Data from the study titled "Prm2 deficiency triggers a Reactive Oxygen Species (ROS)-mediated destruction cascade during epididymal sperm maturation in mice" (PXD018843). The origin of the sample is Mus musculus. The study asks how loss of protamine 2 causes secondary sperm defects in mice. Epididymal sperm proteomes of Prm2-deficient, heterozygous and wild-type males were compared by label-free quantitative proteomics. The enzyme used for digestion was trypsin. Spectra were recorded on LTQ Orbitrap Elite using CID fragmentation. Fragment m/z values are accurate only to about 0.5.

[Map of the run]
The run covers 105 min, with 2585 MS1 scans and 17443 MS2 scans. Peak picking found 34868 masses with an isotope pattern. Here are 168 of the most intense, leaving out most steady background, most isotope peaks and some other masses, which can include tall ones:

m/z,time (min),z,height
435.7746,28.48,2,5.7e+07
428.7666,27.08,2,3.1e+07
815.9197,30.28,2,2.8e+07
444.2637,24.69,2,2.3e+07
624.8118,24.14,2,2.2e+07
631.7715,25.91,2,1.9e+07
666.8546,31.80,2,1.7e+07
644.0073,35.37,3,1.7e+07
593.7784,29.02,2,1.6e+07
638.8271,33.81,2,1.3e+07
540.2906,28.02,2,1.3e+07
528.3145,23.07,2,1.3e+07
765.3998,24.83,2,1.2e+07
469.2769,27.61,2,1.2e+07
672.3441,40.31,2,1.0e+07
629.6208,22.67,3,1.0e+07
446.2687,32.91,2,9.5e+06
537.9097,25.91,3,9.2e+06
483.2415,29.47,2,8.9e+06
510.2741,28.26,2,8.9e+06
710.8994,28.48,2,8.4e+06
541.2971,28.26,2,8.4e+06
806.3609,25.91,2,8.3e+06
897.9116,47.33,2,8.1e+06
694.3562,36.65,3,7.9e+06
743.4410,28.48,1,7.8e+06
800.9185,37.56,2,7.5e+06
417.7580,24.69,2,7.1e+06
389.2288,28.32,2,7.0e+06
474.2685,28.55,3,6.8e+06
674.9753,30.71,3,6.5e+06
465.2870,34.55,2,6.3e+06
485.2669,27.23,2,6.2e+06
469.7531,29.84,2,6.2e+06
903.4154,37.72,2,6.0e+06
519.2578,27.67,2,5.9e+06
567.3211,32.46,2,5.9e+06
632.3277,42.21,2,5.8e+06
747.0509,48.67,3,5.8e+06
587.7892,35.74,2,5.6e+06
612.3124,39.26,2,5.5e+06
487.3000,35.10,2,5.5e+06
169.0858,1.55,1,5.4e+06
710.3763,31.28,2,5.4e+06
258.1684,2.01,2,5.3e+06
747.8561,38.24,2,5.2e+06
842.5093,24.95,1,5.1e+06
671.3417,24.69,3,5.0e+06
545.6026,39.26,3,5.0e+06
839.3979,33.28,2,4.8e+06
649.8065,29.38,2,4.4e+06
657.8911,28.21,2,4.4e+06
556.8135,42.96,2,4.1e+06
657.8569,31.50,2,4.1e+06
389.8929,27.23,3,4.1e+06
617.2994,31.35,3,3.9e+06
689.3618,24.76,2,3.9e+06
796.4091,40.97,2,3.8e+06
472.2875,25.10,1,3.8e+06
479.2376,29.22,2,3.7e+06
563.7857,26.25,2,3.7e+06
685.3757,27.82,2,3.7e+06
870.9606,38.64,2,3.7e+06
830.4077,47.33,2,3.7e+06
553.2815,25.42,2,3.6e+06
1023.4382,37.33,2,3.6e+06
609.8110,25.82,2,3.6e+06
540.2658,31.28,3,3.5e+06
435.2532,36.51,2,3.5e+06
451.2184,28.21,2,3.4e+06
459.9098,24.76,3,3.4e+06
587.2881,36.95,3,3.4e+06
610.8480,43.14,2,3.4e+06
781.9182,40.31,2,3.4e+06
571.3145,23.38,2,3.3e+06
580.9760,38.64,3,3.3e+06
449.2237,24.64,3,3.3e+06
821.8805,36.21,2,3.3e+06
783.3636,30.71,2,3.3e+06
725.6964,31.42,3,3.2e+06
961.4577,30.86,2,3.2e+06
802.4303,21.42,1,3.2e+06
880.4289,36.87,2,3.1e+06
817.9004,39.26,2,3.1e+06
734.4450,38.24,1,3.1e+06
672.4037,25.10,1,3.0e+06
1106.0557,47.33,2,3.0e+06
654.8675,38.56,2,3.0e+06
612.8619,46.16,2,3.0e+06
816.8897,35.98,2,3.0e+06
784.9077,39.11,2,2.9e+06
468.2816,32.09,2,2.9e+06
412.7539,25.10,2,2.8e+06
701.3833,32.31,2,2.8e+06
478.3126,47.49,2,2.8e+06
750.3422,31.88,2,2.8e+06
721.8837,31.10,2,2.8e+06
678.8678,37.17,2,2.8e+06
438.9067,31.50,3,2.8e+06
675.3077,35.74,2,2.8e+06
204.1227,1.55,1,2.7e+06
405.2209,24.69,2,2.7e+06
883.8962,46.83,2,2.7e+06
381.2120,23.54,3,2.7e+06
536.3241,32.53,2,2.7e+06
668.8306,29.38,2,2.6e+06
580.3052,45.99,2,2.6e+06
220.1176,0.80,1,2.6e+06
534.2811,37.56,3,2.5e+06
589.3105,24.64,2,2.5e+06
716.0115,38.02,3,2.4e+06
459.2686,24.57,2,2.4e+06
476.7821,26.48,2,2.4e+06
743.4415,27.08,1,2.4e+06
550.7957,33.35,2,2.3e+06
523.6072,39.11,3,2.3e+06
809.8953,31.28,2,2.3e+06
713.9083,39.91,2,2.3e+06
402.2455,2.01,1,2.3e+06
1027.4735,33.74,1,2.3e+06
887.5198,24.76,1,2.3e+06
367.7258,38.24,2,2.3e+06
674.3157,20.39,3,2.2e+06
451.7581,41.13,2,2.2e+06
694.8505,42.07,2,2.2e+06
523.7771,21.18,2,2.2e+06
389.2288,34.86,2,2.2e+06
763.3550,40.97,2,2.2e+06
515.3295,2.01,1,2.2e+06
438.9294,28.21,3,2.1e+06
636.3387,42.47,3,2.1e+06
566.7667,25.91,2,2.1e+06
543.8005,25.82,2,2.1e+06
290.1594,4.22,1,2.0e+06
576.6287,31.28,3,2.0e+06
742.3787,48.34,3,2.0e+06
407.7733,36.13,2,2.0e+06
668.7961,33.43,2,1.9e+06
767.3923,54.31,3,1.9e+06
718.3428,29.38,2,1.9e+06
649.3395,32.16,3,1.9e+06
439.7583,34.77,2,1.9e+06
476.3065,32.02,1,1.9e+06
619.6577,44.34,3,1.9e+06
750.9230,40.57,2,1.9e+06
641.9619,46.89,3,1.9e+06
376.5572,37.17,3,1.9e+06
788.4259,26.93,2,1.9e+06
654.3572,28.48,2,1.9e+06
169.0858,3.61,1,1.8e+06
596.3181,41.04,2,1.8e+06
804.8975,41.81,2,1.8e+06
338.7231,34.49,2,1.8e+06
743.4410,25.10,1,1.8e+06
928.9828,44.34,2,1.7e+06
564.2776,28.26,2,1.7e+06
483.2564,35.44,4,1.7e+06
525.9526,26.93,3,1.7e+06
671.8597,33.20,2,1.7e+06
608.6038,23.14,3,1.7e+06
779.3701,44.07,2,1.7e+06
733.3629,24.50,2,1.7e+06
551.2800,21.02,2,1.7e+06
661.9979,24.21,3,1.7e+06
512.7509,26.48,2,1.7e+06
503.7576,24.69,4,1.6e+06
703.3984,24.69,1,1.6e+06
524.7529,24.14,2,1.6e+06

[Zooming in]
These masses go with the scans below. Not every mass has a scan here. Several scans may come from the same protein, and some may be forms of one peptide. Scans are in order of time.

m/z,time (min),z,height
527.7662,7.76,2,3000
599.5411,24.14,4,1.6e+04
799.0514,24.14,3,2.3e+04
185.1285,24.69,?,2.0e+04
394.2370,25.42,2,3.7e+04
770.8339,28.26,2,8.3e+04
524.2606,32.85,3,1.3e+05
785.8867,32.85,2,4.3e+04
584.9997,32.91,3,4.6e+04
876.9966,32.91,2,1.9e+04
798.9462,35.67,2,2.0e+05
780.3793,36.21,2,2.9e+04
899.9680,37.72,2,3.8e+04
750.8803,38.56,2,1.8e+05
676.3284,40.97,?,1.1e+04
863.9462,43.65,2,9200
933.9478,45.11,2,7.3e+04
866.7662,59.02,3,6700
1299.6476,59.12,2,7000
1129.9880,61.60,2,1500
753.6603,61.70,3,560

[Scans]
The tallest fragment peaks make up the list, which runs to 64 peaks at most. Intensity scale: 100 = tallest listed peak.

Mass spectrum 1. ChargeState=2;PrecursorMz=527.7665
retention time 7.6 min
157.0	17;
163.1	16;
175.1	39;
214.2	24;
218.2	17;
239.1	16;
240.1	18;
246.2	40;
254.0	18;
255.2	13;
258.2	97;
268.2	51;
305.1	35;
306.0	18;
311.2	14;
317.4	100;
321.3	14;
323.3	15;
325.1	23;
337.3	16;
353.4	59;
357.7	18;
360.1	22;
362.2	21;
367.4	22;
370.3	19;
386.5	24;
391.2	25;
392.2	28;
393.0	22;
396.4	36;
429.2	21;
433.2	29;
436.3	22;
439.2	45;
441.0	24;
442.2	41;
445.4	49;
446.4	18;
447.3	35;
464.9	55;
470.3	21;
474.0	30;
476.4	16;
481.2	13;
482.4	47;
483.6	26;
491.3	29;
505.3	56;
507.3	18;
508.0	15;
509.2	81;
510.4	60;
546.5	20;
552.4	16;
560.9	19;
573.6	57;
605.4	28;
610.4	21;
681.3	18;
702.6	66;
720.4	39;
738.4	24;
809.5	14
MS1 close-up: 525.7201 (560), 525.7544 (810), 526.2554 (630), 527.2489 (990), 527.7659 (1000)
Top hit: (pyro)-QLQEQQAAR
Probability correct: 98%
Protein: RIB43A-like with coiled-coils protein 1 (Ribc1, Q9D0B8)
Fragment ions:
* 317.4 = y3
* 702.6 = y6
* 353.4 = b3
* 573.6 = y5
* 445.4 = y4
* 482.4 = b4
* 246.2 = y2
* 738.4 = b6
* 610.4 = b5
* 446.4 = y4 13C
* 809.5 = b7

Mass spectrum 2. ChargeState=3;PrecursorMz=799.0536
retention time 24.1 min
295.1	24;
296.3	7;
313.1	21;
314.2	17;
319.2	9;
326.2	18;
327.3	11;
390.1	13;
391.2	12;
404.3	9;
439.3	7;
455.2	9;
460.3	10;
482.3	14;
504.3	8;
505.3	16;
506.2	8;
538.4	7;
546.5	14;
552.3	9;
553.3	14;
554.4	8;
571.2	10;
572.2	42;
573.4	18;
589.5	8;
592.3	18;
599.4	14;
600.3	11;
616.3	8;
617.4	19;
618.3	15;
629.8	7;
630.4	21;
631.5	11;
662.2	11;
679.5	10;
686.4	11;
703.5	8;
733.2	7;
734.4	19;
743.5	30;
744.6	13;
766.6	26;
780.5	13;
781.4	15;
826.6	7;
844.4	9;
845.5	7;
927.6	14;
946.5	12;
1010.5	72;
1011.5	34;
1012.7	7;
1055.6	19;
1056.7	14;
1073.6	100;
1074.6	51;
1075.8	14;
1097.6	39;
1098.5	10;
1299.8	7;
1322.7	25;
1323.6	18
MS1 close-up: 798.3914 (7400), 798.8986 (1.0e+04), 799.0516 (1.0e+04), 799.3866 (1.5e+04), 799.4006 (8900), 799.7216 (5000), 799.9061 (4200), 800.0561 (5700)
Top hit: HGHQGLLTTQPQSPM(ox)SSSTTQR
Probability correct: 99%
Protein: Sperm-associated antigen 8 (Spag8, Q3V0Q6)
Fragment ions:
* 1073.6 = b10
* 1010.5 = y9
* 1074.6 = b10 13C
* 1097.6 = y10
* 1011.5 = y9 13C
* 743.5 = b7
* 1322.7 = y12
* 630.4 = b6
* 1055.6 = b10-H2O
* 1323.6 = y12 13C
* 592.3 = y5
* 505.3 = y4
* 1056.7 = b10-H2O 13C
* 927.6 = b9-H2O
* 744.6 = b7 13C
* 631.5 = b6 13C
* 662.2 = y12²⁺
* 1098.5 = y10 13C
* 679.5 = y6
* 460.3 = b4
* 844.4 = b8
* 404.3 = y3
* 826.6 = b8-H2O

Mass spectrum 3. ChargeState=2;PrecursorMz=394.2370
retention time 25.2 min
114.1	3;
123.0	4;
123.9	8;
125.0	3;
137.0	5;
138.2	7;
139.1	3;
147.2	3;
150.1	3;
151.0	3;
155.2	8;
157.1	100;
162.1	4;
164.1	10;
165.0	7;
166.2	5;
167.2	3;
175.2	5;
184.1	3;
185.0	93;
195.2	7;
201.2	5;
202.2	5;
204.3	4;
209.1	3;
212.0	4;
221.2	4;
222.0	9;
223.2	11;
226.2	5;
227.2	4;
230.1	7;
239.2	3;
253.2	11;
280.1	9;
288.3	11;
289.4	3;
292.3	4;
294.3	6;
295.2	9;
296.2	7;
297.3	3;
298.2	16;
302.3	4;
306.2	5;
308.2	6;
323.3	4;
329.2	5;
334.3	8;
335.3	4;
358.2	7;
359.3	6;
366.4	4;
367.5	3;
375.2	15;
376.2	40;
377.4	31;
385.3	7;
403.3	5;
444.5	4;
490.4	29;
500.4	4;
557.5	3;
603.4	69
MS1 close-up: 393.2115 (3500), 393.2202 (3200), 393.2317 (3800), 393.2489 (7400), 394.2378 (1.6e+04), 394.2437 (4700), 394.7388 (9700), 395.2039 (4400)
Top hit: IALSDIR
Probability correct: 95%
Protein: Rhotekin-2 (Rtkn2, Q14B46)
Fragment ions:
* 157.1 = a2 or y1-H2O
* 185.0 = b2
* 603.4 = y5
* 490.4 = y4
* 298.2 = b3
* 288.3 = y2
* 280.1 = b3-H2O
* 403.3 = y3
* 175.2 = y1
* 500.4 = b5

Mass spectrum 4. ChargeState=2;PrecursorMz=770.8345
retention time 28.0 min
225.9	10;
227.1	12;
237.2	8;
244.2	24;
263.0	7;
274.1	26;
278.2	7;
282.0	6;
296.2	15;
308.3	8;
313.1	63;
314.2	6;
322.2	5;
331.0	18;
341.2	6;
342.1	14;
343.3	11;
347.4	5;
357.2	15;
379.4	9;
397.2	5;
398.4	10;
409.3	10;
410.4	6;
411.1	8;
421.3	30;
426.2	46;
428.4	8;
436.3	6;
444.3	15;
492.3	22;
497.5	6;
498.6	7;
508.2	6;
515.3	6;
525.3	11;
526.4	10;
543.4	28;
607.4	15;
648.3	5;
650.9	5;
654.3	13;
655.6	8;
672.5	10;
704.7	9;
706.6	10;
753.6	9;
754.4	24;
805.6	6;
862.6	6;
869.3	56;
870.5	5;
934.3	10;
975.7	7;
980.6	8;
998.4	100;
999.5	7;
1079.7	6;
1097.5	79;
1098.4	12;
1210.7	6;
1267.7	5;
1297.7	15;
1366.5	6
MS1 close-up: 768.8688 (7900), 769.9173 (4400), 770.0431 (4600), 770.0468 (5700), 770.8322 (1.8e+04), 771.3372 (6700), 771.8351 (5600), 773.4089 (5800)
Top hit: DQSLVEDM(ox)DAM(ox)VR
Probability correct: 99%
Protein: Putative phospholipase B-like 2 (Plbd2, Q3TCN2)
Fragment ions:
* 998.4 = y8
* 1097.5 = y9
* 313.1 = b3-H2O
* 869.3 = y7
* 426.2 = b4-H2O
* 421.3 = y3
* 543.4 = b5
* 274.1 = y2
* 244.2 = b2
* 754.4 = y6
* 492.3 = y4
* 331.0 = b3
* 1297.7 = y11
* 444.3 = b4
* 607.4 = y5
* 654.3 = b6-H2O
* 227.1 = b2-NH3
* 1098.4 = y9 13C
* 525.3 = b5-H2O
* 225.9 = b2-H2O
* 934.3 = b8
* 672.5 = b6
* 999.5 = y8 13C
* 515.3 = a5
* 1366.5 = b12
* 1079.7 = y9-H2O
* 1210.7 = y10
* 870.5 = y7 13C
* 1267.7 = b11

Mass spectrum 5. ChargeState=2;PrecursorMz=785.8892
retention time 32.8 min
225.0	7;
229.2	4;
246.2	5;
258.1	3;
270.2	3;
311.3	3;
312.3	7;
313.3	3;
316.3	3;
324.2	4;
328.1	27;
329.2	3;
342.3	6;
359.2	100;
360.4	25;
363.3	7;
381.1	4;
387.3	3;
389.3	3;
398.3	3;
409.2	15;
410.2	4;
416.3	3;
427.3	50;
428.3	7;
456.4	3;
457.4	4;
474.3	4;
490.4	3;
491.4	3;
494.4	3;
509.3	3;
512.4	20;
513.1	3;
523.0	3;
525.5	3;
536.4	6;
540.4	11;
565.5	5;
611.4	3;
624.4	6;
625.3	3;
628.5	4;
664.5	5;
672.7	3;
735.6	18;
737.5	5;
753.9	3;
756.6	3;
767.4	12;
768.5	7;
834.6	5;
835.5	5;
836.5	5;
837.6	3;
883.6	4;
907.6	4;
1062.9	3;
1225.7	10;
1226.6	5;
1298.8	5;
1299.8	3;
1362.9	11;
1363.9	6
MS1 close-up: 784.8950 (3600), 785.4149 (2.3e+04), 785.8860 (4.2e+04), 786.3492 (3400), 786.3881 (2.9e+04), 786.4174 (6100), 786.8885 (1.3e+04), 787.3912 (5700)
Top hit: HAHYDLVAQM(ox)LEK
Probability correct: 99%
Protein: RIB43A-like with coiled-coils protein 1 (Ribc1, Q9D0B8)
Fragment ions:
* 359.2 = y6-H2O²⁺
* 735.6 = y6
* 1362.9 = y11
* 1225.7 = y10
* 624.4 = b5
* 536.4 = y4
* 1363.9 = y11 13C
* 1226.6 = y10 13C
* 834.6 = y7
* 664.5 = y5
* 836.5 = b7
* 737.5 = b6
* 907.6 = b8
* 509.3 = b4
* 837.6 = b7 13C
* 389.3 = y3

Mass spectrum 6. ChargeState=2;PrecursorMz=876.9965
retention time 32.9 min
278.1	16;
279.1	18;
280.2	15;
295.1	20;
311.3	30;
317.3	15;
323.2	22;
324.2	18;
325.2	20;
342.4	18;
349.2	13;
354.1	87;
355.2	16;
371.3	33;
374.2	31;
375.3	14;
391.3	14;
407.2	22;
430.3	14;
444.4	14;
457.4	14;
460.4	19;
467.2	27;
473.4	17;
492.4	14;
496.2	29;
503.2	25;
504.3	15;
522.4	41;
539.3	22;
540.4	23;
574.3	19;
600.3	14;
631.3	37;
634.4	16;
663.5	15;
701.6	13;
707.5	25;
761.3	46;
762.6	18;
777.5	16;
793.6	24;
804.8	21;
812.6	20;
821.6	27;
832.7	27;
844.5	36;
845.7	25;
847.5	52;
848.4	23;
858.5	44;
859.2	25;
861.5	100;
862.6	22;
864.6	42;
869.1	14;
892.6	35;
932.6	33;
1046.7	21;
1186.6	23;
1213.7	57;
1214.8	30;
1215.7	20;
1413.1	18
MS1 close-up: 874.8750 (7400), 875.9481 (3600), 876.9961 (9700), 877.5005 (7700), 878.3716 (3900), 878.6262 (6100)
Top hit: RGQPTPALAPGPAPAPVR
Probability correct: 90%
Protein: DnaJ homolog subfamily B member 6 (Dnajb6, O54946)
Fragment ions:
* 861.5 = y9
* 1213.7 = y13
* 522.4 = b5-H2O
* 892.6 = b9
* 371.3 = y3
* 932.6 = y10
* 821.6 = b8
* 707.5 = y7
* 793.6 = a8
* 540.4 = b5
* 862.6 = y9 13C
* 539.3 = y5
* 1046.7 = b11
* 325.2 = b3-NH3
* 342.4 = b3

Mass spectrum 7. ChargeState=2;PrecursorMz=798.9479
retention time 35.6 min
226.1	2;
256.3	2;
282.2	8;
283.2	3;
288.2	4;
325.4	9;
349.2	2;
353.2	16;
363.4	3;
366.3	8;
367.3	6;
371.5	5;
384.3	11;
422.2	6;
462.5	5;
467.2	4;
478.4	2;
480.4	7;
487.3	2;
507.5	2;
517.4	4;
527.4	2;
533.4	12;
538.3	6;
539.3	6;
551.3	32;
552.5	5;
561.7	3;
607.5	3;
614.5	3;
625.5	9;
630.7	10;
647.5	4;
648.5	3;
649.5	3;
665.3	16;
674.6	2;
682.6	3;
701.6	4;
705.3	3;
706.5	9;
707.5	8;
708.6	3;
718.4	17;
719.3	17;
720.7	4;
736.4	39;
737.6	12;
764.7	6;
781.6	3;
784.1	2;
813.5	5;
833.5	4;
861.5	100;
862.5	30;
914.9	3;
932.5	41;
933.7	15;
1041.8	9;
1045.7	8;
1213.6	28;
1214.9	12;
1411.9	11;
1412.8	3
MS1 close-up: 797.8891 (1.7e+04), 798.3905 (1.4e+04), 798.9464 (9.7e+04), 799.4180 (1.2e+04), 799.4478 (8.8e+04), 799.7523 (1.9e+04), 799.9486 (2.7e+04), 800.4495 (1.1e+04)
Against scan 6, the neutral mass is about 156.10 Da lighter. Shared peaks include scan 6's y7, y9, y10 and y13. Moved by the same mass: that scan's b5 to 384.3 (b4 here), b8 to 665.3 (b7 here), b9 to 736.4 (b8 here).
Top hit: GQPTPALAPGPAPAPVR
Probability correct: 99%
Protein: DnaJ homolog subfamily B member 6 (Dnajb6, O54946)
Fragment ions:
* 861.5 = y9
* 932.5 = y10
* 736.4 = b8
* 862.5 = y9 13C
* 1213.6 = y13
* 718.4 = b8-H2O
* 353.2 = y3-H2O
* 665.3 = b7
* 933.7 = y10 13C
* 737.6 = b8 13C
* 384.3 = b4
* 1411.9 = y15
* 706.5 = y15²⁺
* 1045.7 = y11
* 707.5 = y7
* 366.3 = b4-H2O
* 833.5 = b9
* 647.5 = b7-H2O
* 1412.8 = y15 13C
* 708.6 = y7 13C
* 283.2 = b3
* 607.5 = y13²⁺

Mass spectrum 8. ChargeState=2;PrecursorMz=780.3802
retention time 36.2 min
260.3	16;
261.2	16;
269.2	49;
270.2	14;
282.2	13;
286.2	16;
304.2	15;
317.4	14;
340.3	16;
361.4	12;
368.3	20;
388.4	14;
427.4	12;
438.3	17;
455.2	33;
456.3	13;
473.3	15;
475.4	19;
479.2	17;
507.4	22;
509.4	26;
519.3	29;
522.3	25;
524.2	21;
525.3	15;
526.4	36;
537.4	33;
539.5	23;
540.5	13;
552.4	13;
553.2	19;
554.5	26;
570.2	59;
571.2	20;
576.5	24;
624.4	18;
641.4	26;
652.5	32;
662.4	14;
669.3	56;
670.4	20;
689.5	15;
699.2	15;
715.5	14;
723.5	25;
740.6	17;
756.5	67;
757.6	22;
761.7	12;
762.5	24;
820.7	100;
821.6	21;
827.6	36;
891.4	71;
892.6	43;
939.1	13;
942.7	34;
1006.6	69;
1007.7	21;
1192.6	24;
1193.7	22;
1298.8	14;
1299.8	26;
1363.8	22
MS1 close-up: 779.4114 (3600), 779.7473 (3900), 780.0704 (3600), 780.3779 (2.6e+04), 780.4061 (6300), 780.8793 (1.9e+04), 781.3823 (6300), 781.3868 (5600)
Top hit: VPGNWDAPM(ox)TSAGLK
Probability correct: 99%
Protein: DnaJ homolog subfamily B member 6 (Dnajb6, O54946)
Fragment ions:
* 820.7 = y8
* 891.4 = y9
* 1006.6 = y10
* 669.3 = b6
* 892.6 = y9 13C
* 526.4 = a5
* 537.4 = b5-NH3
* 652.5 = b6-NH3
* 554.5 = b5
* 641.4 = a6
* 723.5 = y7
* 1192.6 = y11
* 576.5 = y6
* 1193.7 = y11 13C
* 1363.8 = y13
* 1007.7 = y10 13C
* 821.6 = y8 13C
* 670.4 = b6 13C
* 368.3 = b4
* 475.4 = y5
* 740.6 = b7
* 340.3 = a4
* 260.3 = y2
* 317.4 = y3
* 388.4 = y4

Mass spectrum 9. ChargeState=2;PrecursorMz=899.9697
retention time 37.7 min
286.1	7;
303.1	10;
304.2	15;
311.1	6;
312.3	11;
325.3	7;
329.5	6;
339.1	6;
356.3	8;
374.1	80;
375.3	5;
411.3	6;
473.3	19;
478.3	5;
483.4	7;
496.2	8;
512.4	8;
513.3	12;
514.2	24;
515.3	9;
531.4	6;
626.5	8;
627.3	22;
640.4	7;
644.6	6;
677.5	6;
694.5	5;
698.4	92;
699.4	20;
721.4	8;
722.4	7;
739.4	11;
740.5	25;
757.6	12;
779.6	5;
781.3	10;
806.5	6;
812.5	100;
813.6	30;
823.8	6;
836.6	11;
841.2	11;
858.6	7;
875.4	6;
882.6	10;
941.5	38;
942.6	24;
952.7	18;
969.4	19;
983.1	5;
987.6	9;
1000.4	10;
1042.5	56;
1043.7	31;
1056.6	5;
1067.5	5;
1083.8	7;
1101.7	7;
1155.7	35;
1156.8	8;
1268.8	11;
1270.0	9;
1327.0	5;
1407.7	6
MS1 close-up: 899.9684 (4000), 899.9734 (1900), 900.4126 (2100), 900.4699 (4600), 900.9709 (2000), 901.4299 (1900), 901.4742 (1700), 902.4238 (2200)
Top hit: QVTSDLLTENPQVAQR
Probability correct: 99%
Protein: RIB43A-like with coiled-coils protein 1 (Ribc1, Q9D0B8)
Fragment ions:
* 812.5 = y7
* 698.4 = y6
* 374.1 = y3
* 1042.5 = y9
* 941.5 = y8
* 1155.7 = y10
* 1043.7 = y9 13C
* 813.6 = y7 13C
* 740.5 = b7-NH3
* 942.6 = y8 13C
* 514.2 = b5-NH3
* 627.3 = b6-NH3
* 699.4 = y6 13C
* 969.4 = b9-H2O
* 473.3 = y4
* 513.3 = b5-H2O
* 757.6 = b7
* 1268.8 = y11
* 312.3 = b3-NH3
* 739.4 = b7-H2O
* 303.1 = y2
* 987.6 = b9
* 515.3 = b5-NH3 13C
* 1270.0 = y11 13C
* 1156.8 = y10 13C
* 356.3 = y3-H2O
* 1101.7 = b10
* 286.1 = y2-NH3
* 858.6 = b8
* 531.4 = b5
* 644.6 = b6
* 311.1 = b3-H2O
* 329.5 = b3
* 1407.7 = b13-H2O

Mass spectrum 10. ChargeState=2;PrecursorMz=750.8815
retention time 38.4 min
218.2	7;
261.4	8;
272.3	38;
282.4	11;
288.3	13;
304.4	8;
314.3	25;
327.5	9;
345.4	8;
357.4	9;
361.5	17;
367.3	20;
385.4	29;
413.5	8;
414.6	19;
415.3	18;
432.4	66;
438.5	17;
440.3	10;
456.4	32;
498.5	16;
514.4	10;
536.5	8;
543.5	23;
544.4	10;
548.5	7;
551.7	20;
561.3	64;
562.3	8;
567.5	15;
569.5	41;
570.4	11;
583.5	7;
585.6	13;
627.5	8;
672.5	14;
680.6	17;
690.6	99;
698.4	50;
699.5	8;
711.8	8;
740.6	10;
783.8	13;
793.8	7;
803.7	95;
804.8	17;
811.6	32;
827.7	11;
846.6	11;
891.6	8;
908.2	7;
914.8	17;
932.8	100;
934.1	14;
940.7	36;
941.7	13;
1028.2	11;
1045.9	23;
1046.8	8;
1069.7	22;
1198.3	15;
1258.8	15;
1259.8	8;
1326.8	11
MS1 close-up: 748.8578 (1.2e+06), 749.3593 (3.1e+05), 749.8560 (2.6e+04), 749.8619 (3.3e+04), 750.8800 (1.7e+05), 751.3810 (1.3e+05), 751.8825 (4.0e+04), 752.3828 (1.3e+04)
Top hit: LAEAALELEEQER
Probability correct: 99%
Protein: RIB43A-like with coiled-coils protein 1 (Ribc1, Q9D0B8)
Fragment ions:
* 932.8 = y7
* 690.6 = y5
* 803.7 = y6
* 432.4 = y3
* 561.3 = y4
* 698.4 = b7
* 569.5 = b6
* 940.7 = b9
* 811.6 = b8
* 456.4 = b5
* 385.4 = b4
* 314.3 = b3
* 543.5 = y4-H2O
* 1045.9 = y8
* 1069.7 = b10
* 367.3 = b4-H2O
* 415.3 = y3-NH3
* 680.6 = b7-H2O
* 438.5 = b5-H2O
* 804.8 = y6 13C
* 672.5 = y5-H2O
* 941.7 = b9 13C
* 570.4 = b6 13C
* 1326.8 = b12
* 544.4 = y4-H2O 13C
* 357.4 = a4
* 304.4 = y2
* 1046.8 = y8 13C
* 699.5 = b7 13C
* 562.3 = y4 13C
* 793.8 = b8-H2O

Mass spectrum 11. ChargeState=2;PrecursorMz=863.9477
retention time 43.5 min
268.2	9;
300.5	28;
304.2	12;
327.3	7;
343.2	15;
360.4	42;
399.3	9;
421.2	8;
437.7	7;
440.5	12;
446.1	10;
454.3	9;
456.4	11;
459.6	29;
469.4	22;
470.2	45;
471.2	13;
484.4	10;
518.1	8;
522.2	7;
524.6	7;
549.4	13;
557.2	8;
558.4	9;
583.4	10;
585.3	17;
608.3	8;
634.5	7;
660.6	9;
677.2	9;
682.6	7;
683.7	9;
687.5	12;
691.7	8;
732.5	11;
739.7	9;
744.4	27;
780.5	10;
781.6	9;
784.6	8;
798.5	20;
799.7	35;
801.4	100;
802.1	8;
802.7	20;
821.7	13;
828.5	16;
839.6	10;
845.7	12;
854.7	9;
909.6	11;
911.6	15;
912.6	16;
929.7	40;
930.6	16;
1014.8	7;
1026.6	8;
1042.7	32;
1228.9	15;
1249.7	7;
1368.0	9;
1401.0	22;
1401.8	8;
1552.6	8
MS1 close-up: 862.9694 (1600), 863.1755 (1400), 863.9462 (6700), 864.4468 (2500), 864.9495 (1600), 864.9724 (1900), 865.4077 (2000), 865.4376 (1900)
Top hit: VVQN(deam)GWIQGGDIVQGR
Probability correct: 95%
Protein: Probable inactive peptidyl-prolyl cis-trans isomerase-like 6 (Ppil6, Q9D6D8)
Fragment ions:
* 801.4 = y8
* 360.4 = y3
* 929.7 = y9
* 1042.7 = y10
* 459.6 = y4
* 744.4 = y7
* 1401.0 = y13
* 798.5 = b7
* 930.6 = y9 13C
* 912.6 = y9-NH3
* 1228.9 = y11
* 911.6 = y9-H2O
* 343.2 = y3-NH3
* 687.5 = y6
* 909.6 = b8-NH3
* 780.5 = b7-H2O
* 1368.0 = b13
* 1401.8 = y13 13C
* 784.6 = y8-NH3
* 327.3 = b3
* 522.2 = y10²⁺
* 634.5 = y12-H2O²⁺

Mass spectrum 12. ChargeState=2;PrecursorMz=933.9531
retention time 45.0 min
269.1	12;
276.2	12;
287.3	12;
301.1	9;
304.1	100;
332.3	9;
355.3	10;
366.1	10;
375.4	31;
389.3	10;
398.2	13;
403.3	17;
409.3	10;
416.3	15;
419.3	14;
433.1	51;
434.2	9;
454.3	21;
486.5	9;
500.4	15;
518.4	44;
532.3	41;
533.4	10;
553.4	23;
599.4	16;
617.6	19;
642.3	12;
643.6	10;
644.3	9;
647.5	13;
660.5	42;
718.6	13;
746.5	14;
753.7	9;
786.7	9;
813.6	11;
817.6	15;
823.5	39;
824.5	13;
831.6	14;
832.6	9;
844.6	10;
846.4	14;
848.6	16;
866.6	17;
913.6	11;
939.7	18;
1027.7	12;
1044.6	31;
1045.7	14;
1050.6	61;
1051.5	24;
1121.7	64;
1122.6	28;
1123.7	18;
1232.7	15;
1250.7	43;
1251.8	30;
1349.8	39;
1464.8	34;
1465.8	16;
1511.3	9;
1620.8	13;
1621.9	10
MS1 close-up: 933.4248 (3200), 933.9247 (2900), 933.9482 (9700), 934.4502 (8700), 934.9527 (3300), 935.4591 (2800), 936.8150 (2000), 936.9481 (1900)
Top hit: VM(ox)GVDVEALNYQVEER
Probability correct: 99%
Protein: RIB43A-like with coiled-coils protein 1 (Ribc1, Q9D0B8)
Fragment ions:
* 304.1 = y2 or b3
* 1121.7 = y9
* 1050.6 = y8
* 433.1 = y3
* 518.4 = b5
* 1250.7 = y10
* 660.5 = y5
* 532.3 = y4
* 823.5 = y6
* 1349.8 = y11
* 1464.8 = y12
* 375.4 = a4
* 1044.6 = b10
* 1251.8 = y10 13C
* 1122.6 = y9 13C
* 1051.5 = y8 13C
* 617.6 = b6
* 403.3 = b4
* 599.4 = b6-H2O
* 1465.8 = y12 13C
* 500.4 = b5-H2O
* 817.6 = b8
* 416.3 = y3-NH3
* 1232.7 = y10-H2O
* 1045.7 = b10 13C
* 746.5 = b7
* 824.5 = y6 13C
* 1620.8 = y14
* 642.3 = y5-H2O
* 276.2 = a3
* 1621.9 = y14 13C
* 533.4 = y4 13C
* 434.2 = y3 13C

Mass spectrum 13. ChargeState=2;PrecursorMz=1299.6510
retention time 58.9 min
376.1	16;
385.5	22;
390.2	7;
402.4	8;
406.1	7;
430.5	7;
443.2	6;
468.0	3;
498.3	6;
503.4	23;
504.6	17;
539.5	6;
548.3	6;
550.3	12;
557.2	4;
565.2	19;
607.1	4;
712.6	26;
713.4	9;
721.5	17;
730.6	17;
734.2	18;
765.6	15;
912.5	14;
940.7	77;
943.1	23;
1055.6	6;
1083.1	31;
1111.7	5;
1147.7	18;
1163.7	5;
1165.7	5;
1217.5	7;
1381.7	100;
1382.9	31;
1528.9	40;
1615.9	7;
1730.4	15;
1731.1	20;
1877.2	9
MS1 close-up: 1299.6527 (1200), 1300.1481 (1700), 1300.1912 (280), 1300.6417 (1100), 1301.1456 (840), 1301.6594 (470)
Top hit: FATVSTDFNSFPETNPIQVTVQR
Probability correct: 90%
Protein: Fibronectin type III domain-containing protein 8 (Fndc8, Q9D2H8)
Fragment ions:
* 1381.7 = y12
* 940.7 = y8
* 1528.9 = y13
* 1382.9 = y12 13C
* 712.6 = y6-H2O
* 503.4 = y4
* 385.5 = y3-NH3
* 730.6 = y6
* 1877.2 = y16
* 402.4 = y3
* 1615.9 = y14

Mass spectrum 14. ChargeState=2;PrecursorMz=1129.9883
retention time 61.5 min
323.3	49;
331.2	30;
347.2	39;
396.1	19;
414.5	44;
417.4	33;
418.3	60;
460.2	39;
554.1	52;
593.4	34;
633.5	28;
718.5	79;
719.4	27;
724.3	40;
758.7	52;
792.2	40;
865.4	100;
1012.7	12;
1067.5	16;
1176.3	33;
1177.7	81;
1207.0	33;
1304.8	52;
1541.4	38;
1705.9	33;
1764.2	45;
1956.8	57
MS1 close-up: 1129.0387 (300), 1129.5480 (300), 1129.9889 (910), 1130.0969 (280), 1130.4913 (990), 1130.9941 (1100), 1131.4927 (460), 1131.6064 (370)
Top hit: DAYFGPASM(ox)QYFFGEDLER
Probability correct: 90%
Protein: RIB43A-like with coiled-coils protein 1 (Ribc1, Q9D0B8)
Fragment ions:
* 865.4 = y7
* 718.5 = y6
* 554.1 = b5
* 417.4 = y3
* 1705.9 = y14
* 633.5 = b6-H2O
* 719.4 = y6 13C
* 1067.5 = b10-NH3
* 1012.7 = y8

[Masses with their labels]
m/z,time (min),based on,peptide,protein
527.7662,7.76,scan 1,(pyro)-QLQEQQAAR,Ribc1
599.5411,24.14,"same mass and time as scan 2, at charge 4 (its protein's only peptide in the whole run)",HGHQGLLTTQPQSPM(ox)SSSTTQR,Spag8 (rests on one peptide)
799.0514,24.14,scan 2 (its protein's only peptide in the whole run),HGHQGLLTTQPQSPM(ox)SSSTTQR,Spag8 (rests on one peptide)
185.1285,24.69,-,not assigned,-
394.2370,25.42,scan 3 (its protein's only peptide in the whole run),IALSDIR,Rtkn2 (rests on one peptide)
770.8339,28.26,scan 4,DQSLVEDM(ox)DAM(ox)VR,Plbd2
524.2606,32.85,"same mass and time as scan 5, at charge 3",HAHYDLVAQM(ox)LEK,Ribc1
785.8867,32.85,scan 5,HAHYDLVAQM(ox)LEK,Ribc1
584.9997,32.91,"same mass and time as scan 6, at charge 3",RGQPTPALAPGPAPAPVR,Dnajb6
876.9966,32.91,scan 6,RGQPTPALAPGPAPAPVR,Dnajb6
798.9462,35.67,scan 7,GQPTPALAPGPAPAPVR,Dnajb6
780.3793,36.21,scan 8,VPGNWDAPM(ox)TSAGLK,Dnajb6
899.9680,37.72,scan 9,QVTSDLLTENPQVAQR,Ribc1
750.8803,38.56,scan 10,LAEAALELEEQER,Ribc1
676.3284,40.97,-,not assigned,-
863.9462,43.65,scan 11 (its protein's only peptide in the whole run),VVQN(deam)GWIQGGDIVQGR,Ppil6 (rests on one peptide)
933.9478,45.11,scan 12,VM(ox)GVDVEALNYQVEER,Ribc1
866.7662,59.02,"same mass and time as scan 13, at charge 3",FATVSTDFNSFPETNPIQVTVQR,Fndc8
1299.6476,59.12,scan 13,FATVSTDFNSFPETNPIQVTVQR,Fndc8
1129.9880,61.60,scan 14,DAYFGPASM(ox)QYFFGEDLER,Ribc1
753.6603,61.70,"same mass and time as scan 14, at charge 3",DAYFGPASM(ox)QYFFGEDLER,Ribc1

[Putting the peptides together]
- Scans 1, 5, 9, 10, 12 and 14: 6 peptides of RIB43A-like with coiled-coils protein 1 (Ribc1, Q9D0B8). These scans cover residues 37-52, 70-82, 131-149, 167-175, 247-262 and 317-329 of its 379 residues.
- Scans 6, 7 and 8: 3 peptides of DnaJ homolog subfamily B member 6 (Dnajb6, O54946). These scans cover residues 246-263 and 327-341 of its 365 residues.